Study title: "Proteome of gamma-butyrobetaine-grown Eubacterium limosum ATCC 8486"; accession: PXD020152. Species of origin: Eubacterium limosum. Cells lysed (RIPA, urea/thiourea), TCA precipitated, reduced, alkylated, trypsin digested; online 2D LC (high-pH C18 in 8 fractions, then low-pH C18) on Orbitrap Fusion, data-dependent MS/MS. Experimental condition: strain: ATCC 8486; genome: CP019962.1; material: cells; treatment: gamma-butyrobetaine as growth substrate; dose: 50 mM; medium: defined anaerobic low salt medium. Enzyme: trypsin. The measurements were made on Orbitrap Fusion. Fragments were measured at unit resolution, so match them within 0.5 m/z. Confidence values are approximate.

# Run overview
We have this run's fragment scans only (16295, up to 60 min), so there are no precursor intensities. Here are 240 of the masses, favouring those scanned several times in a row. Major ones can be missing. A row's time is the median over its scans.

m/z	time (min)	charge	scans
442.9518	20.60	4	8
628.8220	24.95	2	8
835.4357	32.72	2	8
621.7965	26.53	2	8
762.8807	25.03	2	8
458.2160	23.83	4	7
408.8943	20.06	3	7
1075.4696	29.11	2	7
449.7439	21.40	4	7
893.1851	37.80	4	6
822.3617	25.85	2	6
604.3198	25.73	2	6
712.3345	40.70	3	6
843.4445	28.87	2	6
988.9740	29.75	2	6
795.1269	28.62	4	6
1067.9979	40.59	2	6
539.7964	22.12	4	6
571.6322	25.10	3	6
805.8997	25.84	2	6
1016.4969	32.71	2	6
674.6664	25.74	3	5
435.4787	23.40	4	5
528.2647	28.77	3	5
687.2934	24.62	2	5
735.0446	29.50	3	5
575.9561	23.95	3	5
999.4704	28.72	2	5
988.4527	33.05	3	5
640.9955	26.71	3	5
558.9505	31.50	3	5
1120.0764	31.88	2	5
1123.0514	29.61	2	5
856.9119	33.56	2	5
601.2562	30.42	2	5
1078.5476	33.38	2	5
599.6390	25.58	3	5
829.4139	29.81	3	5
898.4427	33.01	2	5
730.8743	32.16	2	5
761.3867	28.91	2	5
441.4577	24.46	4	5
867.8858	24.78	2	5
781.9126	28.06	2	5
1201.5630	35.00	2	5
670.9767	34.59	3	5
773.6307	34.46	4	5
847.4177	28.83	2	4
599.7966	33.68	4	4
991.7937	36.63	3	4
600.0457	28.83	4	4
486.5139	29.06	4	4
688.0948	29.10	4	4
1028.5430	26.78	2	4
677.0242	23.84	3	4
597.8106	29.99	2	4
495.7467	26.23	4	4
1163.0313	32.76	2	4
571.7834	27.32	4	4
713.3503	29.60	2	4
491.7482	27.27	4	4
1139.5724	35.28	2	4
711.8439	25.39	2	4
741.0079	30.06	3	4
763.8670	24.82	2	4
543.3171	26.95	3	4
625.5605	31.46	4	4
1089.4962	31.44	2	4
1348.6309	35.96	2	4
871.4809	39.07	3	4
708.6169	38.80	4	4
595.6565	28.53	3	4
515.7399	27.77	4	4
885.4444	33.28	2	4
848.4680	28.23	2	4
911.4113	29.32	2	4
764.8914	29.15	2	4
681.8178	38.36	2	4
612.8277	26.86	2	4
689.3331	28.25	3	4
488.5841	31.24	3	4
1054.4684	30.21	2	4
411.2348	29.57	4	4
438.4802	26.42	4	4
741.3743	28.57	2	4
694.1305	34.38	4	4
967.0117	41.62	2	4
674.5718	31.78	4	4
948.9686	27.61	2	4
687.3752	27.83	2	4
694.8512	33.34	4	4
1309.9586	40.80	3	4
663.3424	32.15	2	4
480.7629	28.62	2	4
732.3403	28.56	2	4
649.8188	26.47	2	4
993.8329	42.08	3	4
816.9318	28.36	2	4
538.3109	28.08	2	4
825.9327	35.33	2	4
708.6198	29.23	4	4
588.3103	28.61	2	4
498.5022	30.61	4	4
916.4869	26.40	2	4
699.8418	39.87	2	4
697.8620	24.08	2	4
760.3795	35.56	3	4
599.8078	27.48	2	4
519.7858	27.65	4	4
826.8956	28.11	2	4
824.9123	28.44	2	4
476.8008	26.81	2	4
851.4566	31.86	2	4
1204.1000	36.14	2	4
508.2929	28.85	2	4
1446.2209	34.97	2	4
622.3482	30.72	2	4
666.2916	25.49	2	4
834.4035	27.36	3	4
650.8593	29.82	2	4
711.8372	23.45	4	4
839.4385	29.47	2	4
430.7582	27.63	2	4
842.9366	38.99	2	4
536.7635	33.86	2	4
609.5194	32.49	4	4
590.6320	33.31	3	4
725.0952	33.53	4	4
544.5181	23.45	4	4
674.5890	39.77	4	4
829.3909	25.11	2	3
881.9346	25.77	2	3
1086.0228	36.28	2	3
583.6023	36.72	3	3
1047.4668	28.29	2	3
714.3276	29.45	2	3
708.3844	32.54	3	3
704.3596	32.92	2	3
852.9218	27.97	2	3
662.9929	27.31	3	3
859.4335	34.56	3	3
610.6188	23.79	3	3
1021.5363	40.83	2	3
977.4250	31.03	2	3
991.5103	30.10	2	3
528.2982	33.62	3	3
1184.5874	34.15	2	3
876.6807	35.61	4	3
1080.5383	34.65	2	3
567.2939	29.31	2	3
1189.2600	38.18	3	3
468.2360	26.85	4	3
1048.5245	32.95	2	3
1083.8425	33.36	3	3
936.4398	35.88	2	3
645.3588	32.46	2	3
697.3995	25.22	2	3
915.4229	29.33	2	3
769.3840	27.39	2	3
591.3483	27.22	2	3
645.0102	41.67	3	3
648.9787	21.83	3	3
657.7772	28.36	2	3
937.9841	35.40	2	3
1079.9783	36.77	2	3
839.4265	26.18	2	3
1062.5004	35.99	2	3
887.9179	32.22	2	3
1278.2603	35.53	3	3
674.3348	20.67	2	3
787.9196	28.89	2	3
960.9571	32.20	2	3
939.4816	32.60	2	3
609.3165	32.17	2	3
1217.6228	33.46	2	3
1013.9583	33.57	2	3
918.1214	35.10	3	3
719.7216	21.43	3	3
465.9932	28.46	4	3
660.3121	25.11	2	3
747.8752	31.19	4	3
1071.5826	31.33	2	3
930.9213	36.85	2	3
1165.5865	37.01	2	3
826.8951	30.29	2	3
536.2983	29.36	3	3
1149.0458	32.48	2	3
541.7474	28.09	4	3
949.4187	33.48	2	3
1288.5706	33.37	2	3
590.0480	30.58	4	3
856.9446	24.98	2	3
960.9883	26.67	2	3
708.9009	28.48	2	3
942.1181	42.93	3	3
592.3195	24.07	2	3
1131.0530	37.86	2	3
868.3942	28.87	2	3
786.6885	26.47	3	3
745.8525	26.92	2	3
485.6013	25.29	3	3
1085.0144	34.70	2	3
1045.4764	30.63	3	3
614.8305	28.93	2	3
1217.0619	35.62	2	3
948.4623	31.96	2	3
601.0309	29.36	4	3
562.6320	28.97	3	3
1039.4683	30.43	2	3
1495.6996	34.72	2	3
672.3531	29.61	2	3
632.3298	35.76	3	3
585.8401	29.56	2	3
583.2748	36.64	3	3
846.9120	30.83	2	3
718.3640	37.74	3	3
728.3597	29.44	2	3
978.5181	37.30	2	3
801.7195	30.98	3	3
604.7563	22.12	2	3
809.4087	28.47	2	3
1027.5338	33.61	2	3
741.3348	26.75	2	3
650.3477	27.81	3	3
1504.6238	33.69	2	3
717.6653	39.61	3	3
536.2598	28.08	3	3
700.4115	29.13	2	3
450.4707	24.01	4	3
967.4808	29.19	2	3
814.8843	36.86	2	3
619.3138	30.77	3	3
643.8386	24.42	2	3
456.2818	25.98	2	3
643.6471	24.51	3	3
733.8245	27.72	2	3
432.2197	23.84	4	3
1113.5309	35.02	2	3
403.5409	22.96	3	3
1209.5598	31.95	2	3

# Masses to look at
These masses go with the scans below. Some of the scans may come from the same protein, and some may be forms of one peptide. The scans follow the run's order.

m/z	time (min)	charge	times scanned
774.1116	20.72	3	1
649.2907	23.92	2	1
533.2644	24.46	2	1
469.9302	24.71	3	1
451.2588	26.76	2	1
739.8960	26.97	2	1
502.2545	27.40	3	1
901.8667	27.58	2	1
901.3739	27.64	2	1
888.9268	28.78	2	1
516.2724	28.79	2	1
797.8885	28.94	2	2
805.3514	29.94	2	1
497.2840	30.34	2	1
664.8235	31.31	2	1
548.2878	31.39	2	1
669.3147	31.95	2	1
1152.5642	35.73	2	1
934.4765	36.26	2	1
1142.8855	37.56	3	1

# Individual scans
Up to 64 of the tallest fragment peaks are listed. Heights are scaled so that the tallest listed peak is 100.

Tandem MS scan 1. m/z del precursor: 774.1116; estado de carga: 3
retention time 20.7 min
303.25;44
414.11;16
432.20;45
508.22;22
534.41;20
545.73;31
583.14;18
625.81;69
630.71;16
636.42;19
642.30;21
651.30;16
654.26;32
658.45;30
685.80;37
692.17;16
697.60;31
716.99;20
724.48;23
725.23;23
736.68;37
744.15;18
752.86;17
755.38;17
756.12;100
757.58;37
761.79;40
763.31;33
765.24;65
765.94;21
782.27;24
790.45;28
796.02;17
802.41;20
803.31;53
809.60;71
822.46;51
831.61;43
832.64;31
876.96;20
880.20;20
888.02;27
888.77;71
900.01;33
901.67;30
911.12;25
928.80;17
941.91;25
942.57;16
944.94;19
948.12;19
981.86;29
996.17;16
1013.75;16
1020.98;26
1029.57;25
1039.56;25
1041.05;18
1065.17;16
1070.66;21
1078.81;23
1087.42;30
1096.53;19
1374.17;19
Marked peaks: y3 = 303.25, y4 = 432.20, b5-NH3 = 534.41, b11(2+) = 625.81, b12(2+) = 654.26, y6 = 658.45, y7 = 757.58, y15(2+) = 763.31, b15(2+) = 782.27, b16-H2O(2+) = 822.46, b16(2+) = 831.61, b17(2+) = 888.02, y18(2+) = 941.91, y9 = 942.57, b18(2+) = 944.94, y10 = 1013.75, y11 = 1070.66, b21(2+) = 1087.42, y21(2+) = 1096.53
Putative IDs: {"QPVIIEDEVLIGANAVILEGVK with an M+1 precursor": "98%"}

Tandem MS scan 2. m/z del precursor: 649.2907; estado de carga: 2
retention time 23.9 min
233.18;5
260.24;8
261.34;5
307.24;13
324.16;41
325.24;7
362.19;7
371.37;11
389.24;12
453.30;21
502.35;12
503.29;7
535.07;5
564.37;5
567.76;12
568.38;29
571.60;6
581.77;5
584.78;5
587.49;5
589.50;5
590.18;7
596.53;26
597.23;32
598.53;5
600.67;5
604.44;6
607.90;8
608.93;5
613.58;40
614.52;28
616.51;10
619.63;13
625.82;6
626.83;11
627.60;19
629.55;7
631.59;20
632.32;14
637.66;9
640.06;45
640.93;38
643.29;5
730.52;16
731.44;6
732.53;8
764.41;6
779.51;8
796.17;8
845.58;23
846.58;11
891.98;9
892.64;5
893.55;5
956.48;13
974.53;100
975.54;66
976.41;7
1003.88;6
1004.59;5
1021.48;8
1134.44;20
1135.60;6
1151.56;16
Marked peaks: y2 = 260.24, b2 = 324.16, y3-H2O = 371.37, y3 = 389.24, b3 = 453.30, y4 = 502.35, y9(2+) = 567.76, b4 = 568.38, y5-H2O = 598.53, y5 = 616.51, precursor-H2O(2+) = 640.06, y6 = 730.52, y6 isotope = 731.44, b6 = 796.17, y7 = 845.58, y7 isotope = 846.58, y8-H2O = 956.48, y8 = 974.53, y8 isotope = 975.54, b8-NH3 = 1021.48, y9 or b9-NH3 = 1134.44, b9 = 1151.56
Putative IDs: {"YC[Carbamidomethyl]EDNNIEIK": "99%"}

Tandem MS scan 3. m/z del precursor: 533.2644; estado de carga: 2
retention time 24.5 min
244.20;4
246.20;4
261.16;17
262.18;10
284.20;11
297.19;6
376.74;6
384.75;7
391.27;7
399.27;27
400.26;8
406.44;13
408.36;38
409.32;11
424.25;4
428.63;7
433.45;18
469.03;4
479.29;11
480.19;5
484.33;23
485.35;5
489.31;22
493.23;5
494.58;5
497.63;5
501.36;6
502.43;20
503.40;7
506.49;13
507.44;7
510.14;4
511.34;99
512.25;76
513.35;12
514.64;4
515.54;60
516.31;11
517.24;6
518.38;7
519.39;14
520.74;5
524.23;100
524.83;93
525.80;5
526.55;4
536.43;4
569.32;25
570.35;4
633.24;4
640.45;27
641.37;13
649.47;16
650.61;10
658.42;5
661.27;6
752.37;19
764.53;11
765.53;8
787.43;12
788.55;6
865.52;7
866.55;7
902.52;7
Marked peaks: y2-NH3 = 244.20, y2 = 261.16, b3-H2O = 284.20, y3-NH3 = 391.27, b4-H2O = 399.27, b4-H2O isotope = 400.26, y3 = 408.36, y3 isotope = 409.32, y8(2+) = 433.45, y4 = 479.29, y4 isotope = 480.19, y5-NH3 = 519.39, precursor-H2O(2+) = 524.23, y5 = 536.43, b6-H2O = 569.32, b6-H2O isotope = 570.35, b7-H2O = 640.45, b7-H2O isotope = 641.37, y6 = 649.47, b7 = 658.42, y7 = 764.53, b8-H2O = 787.43, b8-H2O isotope = 788.55, y8 = 865.52, b9-NH3 = 902.52
Putative IDs: {"EATDLGAFNK": "99%"}

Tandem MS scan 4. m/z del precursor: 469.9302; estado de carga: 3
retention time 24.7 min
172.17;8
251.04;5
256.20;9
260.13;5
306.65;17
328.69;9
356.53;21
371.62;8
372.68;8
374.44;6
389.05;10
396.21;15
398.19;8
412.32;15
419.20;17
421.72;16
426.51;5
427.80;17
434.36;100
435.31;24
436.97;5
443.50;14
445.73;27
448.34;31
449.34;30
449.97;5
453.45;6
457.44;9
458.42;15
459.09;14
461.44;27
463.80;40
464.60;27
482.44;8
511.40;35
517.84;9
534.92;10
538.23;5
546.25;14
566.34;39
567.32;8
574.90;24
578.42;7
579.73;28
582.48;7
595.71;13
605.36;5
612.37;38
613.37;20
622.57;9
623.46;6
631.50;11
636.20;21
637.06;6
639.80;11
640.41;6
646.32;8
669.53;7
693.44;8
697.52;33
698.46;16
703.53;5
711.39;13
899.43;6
Marked peaks: b2 = 251.04, y4(2+) = 256.20, y2 = 260.13, y6(2+) = 356.53, y3 = 374.44, y7(2+) or b11(3+) = 421.72, b4 = 453.45, y4 = 511.40, b9(2+) = 517.84, b5 = 566.34, b5 isotope = 567.32, b10(2+) = 574.90, y10(2+) = 579.73, y5 = 612.37, y5 isotope = 613.37, b11-H2O(2+) = 622.57, b11(2+) = 631.50, y11(2+) = 636.20, y6-H2O = 693.44, b6 = 697.52, b6 isotope = 698.46, y6 = 711.39
Putative IDs: {"HLTTLMVTHNLK": "99%"}

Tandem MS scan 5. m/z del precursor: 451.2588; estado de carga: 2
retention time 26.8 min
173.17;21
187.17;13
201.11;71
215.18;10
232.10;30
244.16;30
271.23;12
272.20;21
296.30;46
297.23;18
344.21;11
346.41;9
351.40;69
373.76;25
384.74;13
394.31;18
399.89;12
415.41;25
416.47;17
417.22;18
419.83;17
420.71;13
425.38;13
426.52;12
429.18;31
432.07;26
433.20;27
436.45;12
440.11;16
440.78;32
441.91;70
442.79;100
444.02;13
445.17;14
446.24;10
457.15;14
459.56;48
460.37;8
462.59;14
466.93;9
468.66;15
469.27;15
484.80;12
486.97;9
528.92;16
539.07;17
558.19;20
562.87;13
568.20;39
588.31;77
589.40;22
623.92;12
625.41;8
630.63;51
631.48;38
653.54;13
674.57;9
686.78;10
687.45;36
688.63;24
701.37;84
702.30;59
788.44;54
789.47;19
Marked peaks: a2 = 173.17, b2 = 201.11, y2 = 232.10, y6(2+) = 351.40, precursor-H2O(2+) = 441.91, y5 = 588.31, y5 isotope = 589.40, y6 = 701.37, y7 = 788.44, y7 isotope = 789.47
Putative IDs: {"ISIENLGR": "99%"}

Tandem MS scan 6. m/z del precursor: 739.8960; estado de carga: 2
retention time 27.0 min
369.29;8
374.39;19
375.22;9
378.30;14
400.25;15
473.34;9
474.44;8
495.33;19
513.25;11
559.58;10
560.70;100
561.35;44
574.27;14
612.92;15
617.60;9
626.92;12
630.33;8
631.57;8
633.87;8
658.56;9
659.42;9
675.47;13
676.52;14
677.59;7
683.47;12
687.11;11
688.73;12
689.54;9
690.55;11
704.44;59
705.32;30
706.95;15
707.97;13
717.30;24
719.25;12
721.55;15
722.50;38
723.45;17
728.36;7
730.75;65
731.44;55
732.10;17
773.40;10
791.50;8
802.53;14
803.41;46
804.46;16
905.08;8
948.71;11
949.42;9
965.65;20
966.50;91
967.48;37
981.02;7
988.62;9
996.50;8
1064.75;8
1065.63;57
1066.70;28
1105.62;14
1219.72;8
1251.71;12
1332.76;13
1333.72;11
Marked peaks: nothing assigned
Putative IDs: unidentified

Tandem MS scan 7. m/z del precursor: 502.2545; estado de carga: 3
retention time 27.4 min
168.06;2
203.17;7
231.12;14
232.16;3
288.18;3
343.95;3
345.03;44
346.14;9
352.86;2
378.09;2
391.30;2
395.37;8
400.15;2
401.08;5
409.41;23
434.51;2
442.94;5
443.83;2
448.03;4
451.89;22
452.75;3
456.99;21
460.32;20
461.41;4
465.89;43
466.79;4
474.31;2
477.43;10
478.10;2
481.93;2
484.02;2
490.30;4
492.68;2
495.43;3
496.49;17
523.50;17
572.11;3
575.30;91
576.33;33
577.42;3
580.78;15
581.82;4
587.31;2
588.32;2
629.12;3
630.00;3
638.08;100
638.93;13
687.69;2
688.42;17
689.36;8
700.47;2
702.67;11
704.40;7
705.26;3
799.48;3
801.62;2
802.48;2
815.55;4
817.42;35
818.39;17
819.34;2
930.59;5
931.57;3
Marked peaks: a2 = 203.17, b2 = 231.12, y6(2+) = 345.03, b6(2+) = 352.86, b7(2+) = 409.41, b8-H2O(2+) or y8-H2O(2+) = 456.99, y4 = 460.32, y4 isotope = 461.41, y8(2+) or b8(2+) = 465.89, b4 = 474.31, b12(3+) = 477.43, precursor-H2O(3+) = 496.49, b9(2+) = 523.50, y5 or b5 = 575.30, b10(2+) or y10(2+) = 580.78, y11(2+) = 638.08, y6 = 688.42, y6 isotope = 689.36, y12(2+) = 702.67, b6 = 704.40, b6 isotope = 705.26, y7 = 801.62, b7 = 817.42, b7 isotope = 818.39
Putative IDs: {"TEDKTELLDDLRG": "99%"}

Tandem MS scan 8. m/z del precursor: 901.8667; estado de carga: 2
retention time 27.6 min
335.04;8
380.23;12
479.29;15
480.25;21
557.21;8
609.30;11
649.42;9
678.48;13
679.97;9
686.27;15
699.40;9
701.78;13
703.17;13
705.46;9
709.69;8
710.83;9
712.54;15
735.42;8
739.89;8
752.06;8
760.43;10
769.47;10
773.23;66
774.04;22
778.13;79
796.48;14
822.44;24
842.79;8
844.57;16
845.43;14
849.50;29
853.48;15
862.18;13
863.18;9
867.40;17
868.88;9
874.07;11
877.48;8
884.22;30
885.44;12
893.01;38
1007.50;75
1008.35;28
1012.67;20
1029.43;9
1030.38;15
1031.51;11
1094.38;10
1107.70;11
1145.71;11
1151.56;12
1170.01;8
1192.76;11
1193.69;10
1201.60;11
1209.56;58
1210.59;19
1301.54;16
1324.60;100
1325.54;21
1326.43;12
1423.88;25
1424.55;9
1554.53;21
Marked peaks: b3 = 380.23, b4 = 479.29, y4 = 557.21, y5 = 686.27, y12(2+) = 712.54, y6 = 773.23, y6 isotope = 774.04, y13(2+) = 778.13, b7 = 796.48, y7 = 844.57, precursor-H2O(2+) = 893.01, y8 = 1007.50, y8 isotope = 1008.35, b9 = 1030.38, b9 isotope = 1031.51, y9 = 1094.38, y10 = 1209.56, y10 isotope = 1210.59, y11 = 1324.60, y11 isotope = 1325.54, y12 = 1423.88, y13 = 1554.53
Putative IDs: {"TFMVDN[Deamidated]SYASEC[Carbamidomethyl]YSK": "99%"}

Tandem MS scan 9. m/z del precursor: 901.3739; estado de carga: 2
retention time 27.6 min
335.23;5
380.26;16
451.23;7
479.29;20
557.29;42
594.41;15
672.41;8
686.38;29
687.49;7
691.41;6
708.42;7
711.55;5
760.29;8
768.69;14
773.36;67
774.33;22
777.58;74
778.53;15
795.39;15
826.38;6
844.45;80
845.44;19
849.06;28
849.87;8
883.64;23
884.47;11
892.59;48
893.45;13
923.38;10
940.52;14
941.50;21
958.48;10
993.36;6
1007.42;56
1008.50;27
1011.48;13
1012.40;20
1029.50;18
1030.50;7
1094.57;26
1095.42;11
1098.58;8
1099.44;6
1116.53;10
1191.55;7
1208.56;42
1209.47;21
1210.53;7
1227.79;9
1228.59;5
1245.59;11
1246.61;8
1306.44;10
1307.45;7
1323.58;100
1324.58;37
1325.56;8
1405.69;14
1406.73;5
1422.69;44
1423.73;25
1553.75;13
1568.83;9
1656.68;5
Relative to scan 8, this peptide measures about 0.99 Da lighter. The peaks in common include that scan's b3, b4, y4, y5, y6, y7, y8 and y9.
Marked peaks: b3 = 380.26, a4 = 451.23, b4 = 479.29, y4 = 557.29, b5 = 594.41, y5 = 686.38, y5 isotope = 687.49, b6-NH3 = 691.41, b6 = 708.42, y6 = 773.36, y6 isotope = 774.33, y13(2+) = 777.58, b7 = 795.39, y7-H2O = 826.38, y7 = 844.45, y7 isotope = 845.44, precursor-H2O(2+) = 892.59, b8-H2O = 940.52, b8-NH3 = 941.50, b8 = 958.48, y8 = 1007.42, y8 isotope = 1008.50, b9-H2O = 1011.48, b9-NH3 = 1012.40, b9 = 1029.50, b9 isotope = 1030.50, y9 = 1094.57, y9 isotope = 1095.42, b10-H2O = 1098.58, b10 = 1116.53, y10-NH3 = 1191.55, y10 = 1208.56, y10 isotope = 1209.47, b11 = 1245.59, b11 isotope = 1246.61, y11 = 1323.58, y11 isotope = 1324.58, b12 = 1405.69, b12 isotope = 1406.73, y12 = 1422.69, y12 isotope = 1423.73, y13 = 1553.75
Putative IDs: {"TFMVDNSYASEC[Carbamidomethyl]YSK": "99%"}

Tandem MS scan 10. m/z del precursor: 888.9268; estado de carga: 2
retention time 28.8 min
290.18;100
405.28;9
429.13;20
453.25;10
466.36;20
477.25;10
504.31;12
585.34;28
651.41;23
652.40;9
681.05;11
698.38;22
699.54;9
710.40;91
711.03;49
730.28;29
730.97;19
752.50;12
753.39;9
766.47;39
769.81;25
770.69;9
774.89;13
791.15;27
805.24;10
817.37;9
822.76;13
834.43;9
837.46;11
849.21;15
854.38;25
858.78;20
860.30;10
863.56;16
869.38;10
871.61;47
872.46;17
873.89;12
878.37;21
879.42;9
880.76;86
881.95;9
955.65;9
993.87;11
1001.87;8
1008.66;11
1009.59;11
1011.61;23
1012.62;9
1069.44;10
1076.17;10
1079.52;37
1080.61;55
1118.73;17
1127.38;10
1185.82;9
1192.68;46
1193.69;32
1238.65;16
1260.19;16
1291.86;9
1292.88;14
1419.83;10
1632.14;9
Marked peaks: y4 = 466.36, b5 = 585.34, y6 = 651.41, y6 isotope = 652.40, b6 = 698.38, b6 isotope = 699.54, y13(2+) = 710.40, b7-NH3 = 752.50, y7 = 766.47, y9 = 1008.66, b9 = 1011.61, b9 isotope = 1012.62, y10 = 1079.52, y11 = 1192.68, y11 isotope = 1193.69, y12 = 1291.86, y13 = 1419.83
Putative IDs: {"DNQQVIAEIDGQSMTK": "99%"}

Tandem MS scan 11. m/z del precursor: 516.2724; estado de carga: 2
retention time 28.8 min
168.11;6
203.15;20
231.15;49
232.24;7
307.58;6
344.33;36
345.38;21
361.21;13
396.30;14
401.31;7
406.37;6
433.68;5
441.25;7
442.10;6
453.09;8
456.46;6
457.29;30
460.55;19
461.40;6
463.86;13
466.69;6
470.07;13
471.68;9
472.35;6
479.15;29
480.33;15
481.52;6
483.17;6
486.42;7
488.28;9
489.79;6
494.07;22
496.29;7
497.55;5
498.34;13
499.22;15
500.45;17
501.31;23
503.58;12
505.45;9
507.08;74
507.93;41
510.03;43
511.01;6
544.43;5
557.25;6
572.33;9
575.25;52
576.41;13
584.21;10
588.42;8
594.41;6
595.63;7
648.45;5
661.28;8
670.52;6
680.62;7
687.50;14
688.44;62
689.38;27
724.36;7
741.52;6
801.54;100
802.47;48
Against scan 7, the neutral mass is about 473.21 Da lighter. The peaks in common include that scan's b2, y4, y6 and y7. Moved by the same mass: scan 7's b7 to 344.33 (b3 here).
Marked peaks: a2 = 203.15, b2 = 231.15, b3 = 344.33, b4 = 457.29, y4 = 460.55, y4 isotope = 461.40, precursor-H2O(2+) = 507.08, a5 = 544.43, y5-H2O = 557.25, b5 = 572.33, y5 = 575.25, y5 isotope = 576.41, b6 = 687.50, y6 = 688.44, y6 isotope = 689.38, y7 = 801.54, y7 isotope = 802.47
Putative IDs: {"TELLDDLRG": "99%"}

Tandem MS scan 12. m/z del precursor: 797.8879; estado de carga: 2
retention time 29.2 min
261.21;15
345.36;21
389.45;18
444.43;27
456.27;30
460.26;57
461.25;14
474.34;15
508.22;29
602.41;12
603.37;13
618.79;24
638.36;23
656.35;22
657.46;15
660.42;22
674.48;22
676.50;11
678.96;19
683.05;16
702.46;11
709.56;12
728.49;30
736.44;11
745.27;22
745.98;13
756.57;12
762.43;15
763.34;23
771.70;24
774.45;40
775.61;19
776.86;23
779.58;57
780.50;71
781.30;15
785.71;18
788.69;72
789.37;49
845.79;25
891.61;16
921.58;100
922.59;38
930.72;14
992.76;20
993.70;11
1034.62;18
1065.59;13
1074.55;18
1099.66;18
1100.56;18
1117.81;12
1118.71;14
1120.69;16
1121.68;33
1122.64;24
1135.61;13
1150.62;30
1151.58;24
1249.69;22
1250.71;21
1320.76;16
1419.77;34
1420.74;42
Marked peaks: y2 = 261.21, b3 = 345.36, y3 = 389.45, b4-H2O = 456.27, y4 = 460.26, y4 isotope = 461.25, b4 = 474.34, b6-H2O = 656.35, y6 = 660.42, b6 = 674.48, y12(2+) = 683.05, y7 = 774.45, y7 isotope = 775.61, precursor-H2O(2+) = 788.69, y8 = 921.58, y8 isotope = 922.59, y9 = 1034.62, y10 = 1121.68, y10 isotope = 1122.64, b10 = 1135.61
Putative IDs: {"ETNESIFNSIAQNK": "99%"}

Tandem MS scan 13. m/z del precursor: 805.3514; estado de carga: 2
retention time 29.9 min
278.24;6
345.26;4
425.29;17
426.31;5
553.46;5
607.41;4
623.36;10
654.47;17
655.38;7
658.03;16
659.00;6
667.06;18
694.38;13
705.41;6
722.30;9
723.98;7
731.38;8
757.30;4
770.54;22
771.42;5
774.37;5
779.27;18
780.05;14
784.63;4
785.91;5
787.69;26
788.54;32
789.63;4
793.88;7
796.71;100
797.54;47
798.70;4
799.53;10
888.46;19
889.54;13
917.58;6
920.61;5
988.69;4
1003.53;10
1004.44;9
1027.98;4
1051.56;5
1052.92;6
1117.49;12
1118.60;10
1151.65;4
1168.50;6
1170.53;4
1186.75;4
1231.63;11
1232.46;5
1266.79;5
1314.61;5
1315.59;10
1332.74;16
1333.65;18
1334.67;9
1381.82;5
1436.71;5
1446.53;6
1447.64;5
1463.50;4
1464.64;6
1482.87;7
Marked peaks: y3 = 425.29, y3 isotope = 426.31, y4 = 553.46, b5 = 607.41, y5 = 654.47, y5 isotope = 655.38, y11-H2O(2+) = 658.03, y11(2+) = 667.06, a6 = 694.38, b6-NH3 = 705.41, b6 = 722.30, y12(2+) = 723.98, precursor-H2O(2+) = 796.71, y7 = 888.46, y7 isotope = 889.54, y8 = 1003.53, y9 = 1117.49, y9 isotope = 1118.60, b10-NH3 = 1168.50, y10 = 1231.63, y10 isotope = 1232.46, b11-NH3 or y11-NH3 = 1315.59, y11 = 1332.74, b12-NH3 = 1446.53, b12-NH3 isotope = 1447.64
Putative IDs: {"YNTNNDSFTQFMK": "99%"}

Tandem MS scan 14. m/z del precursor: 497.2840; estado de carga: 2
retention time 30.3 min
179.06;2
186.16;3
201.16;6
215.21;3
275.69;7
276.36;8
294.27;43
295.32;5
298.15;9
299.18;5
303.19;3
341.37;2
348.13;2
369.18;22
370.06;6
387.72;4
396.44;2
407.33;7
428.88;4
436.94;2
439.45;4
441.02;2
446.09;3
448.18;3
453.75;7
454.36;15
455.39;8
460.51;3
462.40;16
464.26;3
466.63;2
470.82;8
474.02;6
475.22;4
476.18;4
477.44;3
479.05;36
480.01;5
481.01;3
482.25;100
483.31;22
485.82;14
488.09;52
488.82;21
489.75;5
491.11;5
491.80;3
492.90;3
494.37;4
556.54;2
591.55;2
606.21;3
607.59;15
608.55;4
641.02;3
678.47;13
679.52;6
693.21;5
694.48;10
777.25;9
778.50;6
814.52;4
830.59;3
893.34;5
Marked peaks: y2 = 294.27, b3-H2O = 298.15, b4-H2O = 369.18, b4-H2O isotope = 370.06, y3 = 407.33, b5-H2O = 482.25, b5-H2O isotope = 483.31, precursor-H2O(2+) = 488.09, y4 = 494.37, y5 = 607.59, y5 isotope = 608.55, y6 = 678.47, y6 isotope = 679.52
Putative IDs: {"ESVAISIFK": "95%"}

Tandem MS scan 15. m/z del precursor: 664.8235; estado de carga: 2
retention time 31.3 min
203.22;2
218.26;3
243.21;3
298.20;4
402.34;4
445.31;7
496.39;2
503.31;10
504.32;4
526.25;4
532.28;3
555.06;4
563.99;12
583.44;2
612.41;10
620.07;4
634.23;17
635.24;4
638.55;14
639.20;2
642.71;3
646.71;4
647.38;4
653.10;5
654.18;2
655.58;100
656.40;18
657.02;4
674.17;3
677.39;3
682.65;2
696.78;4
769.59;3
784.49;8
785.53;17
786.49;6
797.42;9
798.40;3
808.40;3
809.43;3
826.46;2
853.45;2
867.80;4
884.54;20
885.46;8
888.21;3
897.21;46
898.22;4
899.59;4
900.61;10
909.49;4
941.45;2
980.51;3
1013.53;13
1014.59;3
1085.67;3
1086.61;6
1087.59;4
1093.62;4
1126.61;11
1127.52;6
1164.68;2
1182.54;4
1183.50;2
Marked peaks: b2 = 203.22, y2-NH3 = 243.21, b3-H2O = 298.20, b4 = 445.31, y4 = 503.31, b5 = 532.28, y9(2+) = 563.99, y5 = 634.23, y5 isotope = 635.24, precursor-H2O(2+) = 655.58, b6-H2O = 677.39, y6 = 797.42, b7-H2O = 808.40, b7 = 826.46, y7 = 884.54, y7 isotope = 885.46, b8 = 941.45, y8 = 1013.53, y8 isotope = 1014.59, y9 = 1126.61, y9 isotope = 1127.52, b10 = 1182.54, b10 isotope = 1183.50
Putative IDs: {"TTLESYMDQLK": "99%"}

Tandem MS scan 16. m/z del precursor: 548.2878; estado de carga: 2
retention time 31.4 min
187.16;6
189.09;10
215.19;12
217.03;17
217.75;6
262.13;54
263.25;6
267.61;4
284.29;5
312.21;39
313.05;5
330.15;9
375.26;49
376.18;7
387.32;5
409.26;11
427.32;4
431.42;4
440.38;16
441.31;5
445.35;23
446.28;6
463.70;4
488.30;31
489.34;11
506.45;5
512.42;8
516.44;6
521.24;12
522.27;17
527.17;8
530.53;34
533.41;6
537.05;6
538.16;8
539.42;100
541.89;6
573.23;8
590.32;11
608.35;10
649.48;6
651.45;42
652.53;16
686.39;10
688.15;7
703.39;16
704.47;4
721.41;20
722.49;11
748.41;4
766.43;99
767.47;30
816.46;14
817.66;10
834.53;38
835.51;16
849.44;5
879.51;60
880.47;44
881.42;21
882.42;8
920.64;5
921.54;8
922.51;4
Marked peaks: a2 = 189.09, b2 = 217.03, y2 = 262.13, b3-H2O = 312.21, b3 = 330.15, y3 = 375.26, y3 isotope = 376.18, b4-H2O = 427.32, y7(2+) = 440.38, b4 = 445.35, b4 isotope = 446.28, y4 = 488.30, y4 isotope = 489.34, precursor-H2O(2+) = 539.42, b5-H2O = 590.32, b5 = 608.35, y5 = 651.45, y5 isotope = 652.53, b6-H2O = 703.39, b6-H2O isotope = 704.47, b6 = 721.41, b6 isotope = 722.49, y6-H2O = 748.41, y6 = 766.43, y6 isotope = 767.47, b7-H2O = 816.46, b7 = 834.53, b7 isotope = 835.51, y7 = 879.51, b8 = 921.54, b8 isotope = 922.51
Putative IDs: {"DTIDYLLSR": "99%"}

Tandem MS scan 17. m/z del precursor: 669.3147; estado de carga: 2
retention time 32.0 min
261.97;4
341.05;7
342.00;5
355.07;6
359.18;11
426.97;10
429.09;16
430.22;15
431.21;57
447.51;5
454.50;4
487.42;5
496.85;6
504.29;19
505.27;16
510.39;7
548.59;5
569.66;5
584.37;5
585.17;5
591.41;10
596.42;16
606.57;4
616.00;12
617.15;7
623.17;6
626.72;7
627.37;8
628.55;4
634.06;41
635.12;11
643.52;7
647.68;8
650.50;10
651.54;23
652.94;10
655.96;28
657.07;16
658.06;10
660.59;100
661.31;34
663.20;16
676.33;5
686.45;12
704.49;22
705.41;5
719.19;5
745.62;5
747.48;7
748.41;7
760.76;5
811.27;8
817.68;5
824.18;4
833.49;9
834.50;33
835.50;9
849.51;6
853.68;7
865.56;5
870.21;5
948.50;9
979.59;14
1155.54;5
Marked peaks: b4 = 504.29, b5 = 591.41, y6 = 634.06, y6 isotope = 635.12, precursor-H2O(2+) = 660.59, b6-H2O = 686.45, b6 = 704.49, b6 isotope = 705.41, y7 = 747.48, b7 = 833.49, y8 = 834.50, y8 isotope = 835.50, b8 = 948.50
Putative IDs: {"FNEISIEDGNSL": "99%"}

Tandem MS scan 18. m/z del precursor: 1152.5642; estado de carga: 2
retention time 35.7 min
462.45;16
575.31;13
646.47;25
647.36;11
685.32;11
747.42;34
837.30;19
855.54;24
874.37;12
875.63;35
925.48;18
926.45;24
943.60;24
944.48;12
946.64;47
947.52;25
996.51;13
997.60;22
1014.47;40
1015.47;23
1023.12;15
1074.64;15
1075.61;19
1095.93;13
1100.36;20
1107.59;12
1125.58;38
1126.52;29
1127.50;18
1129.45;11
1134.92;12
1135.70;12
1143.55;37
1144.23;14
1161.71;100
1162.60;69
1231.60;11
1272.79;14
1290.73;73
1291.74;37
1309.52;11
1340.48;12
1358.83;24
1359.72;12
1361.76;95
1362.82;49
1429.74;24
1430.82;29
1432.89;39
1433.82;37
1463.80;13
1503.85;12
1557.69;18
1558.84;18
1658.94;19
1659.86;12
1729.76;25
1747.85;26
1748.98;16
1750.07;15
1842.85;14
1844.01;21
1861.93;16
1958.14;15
Marked peaks: y4 = 462.45, y5 = 575.31, y6 = 646.47, y6 isotope = 647.36, y7 = 747.42, b8-NH3 = 855.54, y8 = 875.63, b9-H2O = 925.48, b9-NH3 = 926.45, b9 = 943.60, b9 isotope = 944.48, y9 = 946.64, y9 isotope = 947.52, b10-H2O = 996.51, b10-NH3 = 997.60, b10 = 1014.47, b10 isotope = 1015.47, y10 = 1074.64, b11-H2O = 1125.58, b11-H2O isotope = 1126.52, y11 = 1161.71, y11 isotope = 1162.60, y12-H2O = 1272.79, y12 = 1290.73, y12 isotope = 1291.74, b13 = 1358.83, b13 isotope = 1359.72, y13 = 1361.76, y13 isotope = 1362.82, b14 = 1429.74, y14 = 1432.89, y14 isotope = 1433.82, y15 = 1503.85, b15 = 1557.69, b15 isotope = 1558.84, b16 = 1658.94, b16 isotope = 1659.86, b17 = 1729.76, y17 = 1747.85, y17 isotope = 1748.98, b18 = 1842.85, y18-NH3 = 1844.01, b19 = 1958.14
Putative IDs: {"DNITIDEAAAESQAQTALDSLK": "99%"}

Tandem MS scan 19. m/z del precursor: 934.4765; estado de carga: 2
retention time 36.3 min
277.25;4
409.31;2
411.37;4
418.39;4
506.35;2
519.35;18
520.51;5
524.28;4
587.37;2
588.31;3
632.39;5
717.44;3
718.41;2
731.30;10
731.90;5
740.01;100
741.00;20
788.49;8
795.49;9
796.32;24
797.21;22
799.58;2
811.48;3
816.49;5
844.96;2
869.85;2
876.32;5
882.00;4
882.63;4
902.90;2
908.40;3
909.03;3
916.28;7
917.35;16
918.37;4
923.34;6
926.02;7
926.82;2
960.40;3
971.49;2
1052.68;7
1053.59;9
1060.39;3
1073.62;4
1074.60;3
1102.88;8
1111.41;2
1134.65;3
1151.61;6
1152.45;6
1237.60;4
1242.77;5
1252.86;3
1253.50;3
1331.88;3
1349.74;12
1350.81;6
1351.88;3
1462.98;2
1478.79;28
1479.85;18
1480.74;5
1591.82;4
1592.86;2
Marked peaks: b2 = 277.25, y3 = 418.39, y4 = 519.35, y4 isotope = 520.51, a5 = 588.31, y5 = 632.39, b6 = 717.44, y12(2+) = 740.01, a7 = 788.49, y6 = 795.49, y13(2+) = 796.32, b7 = 816.49, y8 = 1052.68, b9 = 1073.62, b9 isotope = 1074.60, y9-NH3 = 1134.65, y9 = 1151.61, b11-H2O = 1331.88, b11 = 1349.74, b11 isotope = 1350.81, y12 = 1478.79, y12 isotope = 1479.85, y13 = 1591.82, y13 isotope = 1592.86
Putative IDs: {"YLLPETVEQYITENR": "99%"}

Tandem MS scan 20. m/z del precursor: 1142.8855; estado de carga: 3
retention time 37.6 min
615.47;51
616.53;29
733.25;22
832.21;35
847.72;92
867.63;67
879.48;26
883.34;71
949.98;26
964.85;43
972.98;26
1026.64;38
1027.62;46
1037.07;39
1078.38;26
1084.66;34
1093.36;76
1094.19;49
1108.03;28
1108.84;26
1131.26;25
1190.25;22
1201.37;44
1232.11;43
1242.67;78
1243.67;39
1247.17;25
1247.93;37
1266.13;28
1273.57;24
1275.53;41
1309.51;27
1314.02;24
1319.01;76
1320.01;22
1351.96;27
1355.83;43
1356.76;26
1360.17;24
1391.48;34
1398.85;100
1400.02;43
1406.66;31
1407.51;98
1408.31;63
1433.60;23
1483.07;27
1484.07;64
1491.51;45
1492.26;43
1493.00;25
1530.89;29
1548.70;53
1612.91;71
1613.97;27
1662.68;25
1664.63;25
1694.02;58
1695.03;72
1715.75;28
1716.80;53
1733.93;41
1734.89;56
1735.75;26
Marked peaks: y15(2+) = 847.72, b15(2+) = 867.63, y8 = 879.48, y16(2+) = 883.34, y25(3+) = 949.98, y17(2+) = 964.85, y9 = 1026.64, b19(2+) = 1093.36, b21(2+) = 1201.37, y11 = 1242.67, y11 isotope = 1243.67, b11 = 1273.57, y12 = 1355.83, y12 isotope = 1356.76, y13 = 1484.07, b27(2+) = 1548.70, b14 = 1662.68, y15 = 1694.02, y15 isotope = 1695.03, b15-H2O = 1715.75, b15 = 1733.93
Putative IDs: {"EYGDDELISHNPEYAPIQISEFSTFVIQGK": "90%"}

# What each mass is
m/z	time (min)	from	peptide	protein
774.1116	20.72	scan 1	QPVIIEDEVLIGANAVILEGVK with an M+1 precursor	dapH
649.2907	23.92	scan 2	YC[Carbamidomethyl]EDNNIEIK	peptidylprolyl isomerase (A0AAC9QTH2)
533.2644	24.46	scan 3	EATDLGAFNK	peptidylprolyl isomerase (A0AAC9QTH2)
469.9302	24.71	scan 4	HLTTLMVTHNLK	ATP-binding cassette domain-containing protein (A0ABT5UNF9)
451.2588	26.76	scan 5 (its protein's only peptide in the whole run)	ISIENLGR	M20/M25/M40 family metallo-hydrolase (A0ABT5UIU4) (rests on one peptide)
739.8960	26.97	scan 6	unlabelled	-
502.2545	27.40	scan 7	TEDKTELLDDLRG	dapH
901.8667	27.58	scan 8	TFMVDN[Deamidated]SYASEC[Carbamidomethyl]YSK	peptidylprolyl isomerase (A0AAC9QTH2)
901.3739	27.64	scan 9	TFMVDNSYASEC[Carbamidomethyl]YSK	peptidylprolyl isomerase (A0AAC9QTH2)
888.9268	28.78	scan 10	DNQQVIAEIDGQSMTK	peptidylprolyl isomerase (A0AAC9QTH2)
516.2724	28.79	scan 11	TELLDDLRG	dapH
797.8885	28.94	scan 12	ETNESIFNSIAQNK	peptidylprolyl isomerase (A0AAC9QTH2)
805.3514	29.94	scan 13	YNTNNDSFTQFMK	peptidylprolyl isomerase (A0AAC9QTH2)
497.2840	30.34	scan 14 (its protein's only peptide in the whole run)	ESVAISIFK	TetR/AcrR family transcriptional regulator (A0ABT5UMH5) (rests on one peptide)
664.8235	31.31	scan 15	TTLESYMDQLK	peptidylprolyl isomerase (A0AAC9QTH2)
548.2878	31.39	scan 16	DTIDYLLSR	HTH cro/C1-type domain-containing protein (A0AAC9QUR5)
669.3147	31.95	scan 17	FNEISIEDGNSL	ATP-binding cassette domain-containing protein (A0ABT5UNF9)
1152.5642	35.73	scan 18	DNITIDEAAAESQAQTALDSLK	peptidylprolyl isomerase (A0AAC9QTH2)
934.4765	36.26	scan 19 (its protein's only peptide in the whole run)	YLLPETVEQYITENR	nadD (rests on one peptide)
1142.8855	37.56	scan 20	EYGDDELISHNPEYAPIQISEFSTFVIQGK	HTH cro/C1-type domain-containing protein (A0AAC9QUR5)

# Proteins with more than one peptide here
- Scans 1, 7 and 11: 3 peptides of 2,3,4,5-tetrahydropyridine-2,6-dicarboxylate N-acetyltransferase (dapH, A0AAC9QU90). These scans cover residues 172-193 and 231-243 of its 243 residues.
- Scans 2, 3, 8, 9, 10, 12, 13, 15 and 18: 8 peptides of peptidylprolyl isomerase (B2M23_07485, A0AAC9QTH2). These scans cover residues 36-51, 102-123, 137-164, 222-235, 240-249, 380-389 and 474-484 of its 497 residues.
- Scans 4 and 17: 2 peptides of ATP-binding cassette domain-containing protein (PTZ04_09440, A0ABT5UNF9). These scans cover residues 205-216 and 254-265 of its 265 residues.
- Scans 16 and 20: 2 peptides of HTH cro/C1-type domain-containing protein (B2M23_11175, A0AAC9QUR5). These scans cover residues 94-102 and 243-272 of its 284 residues.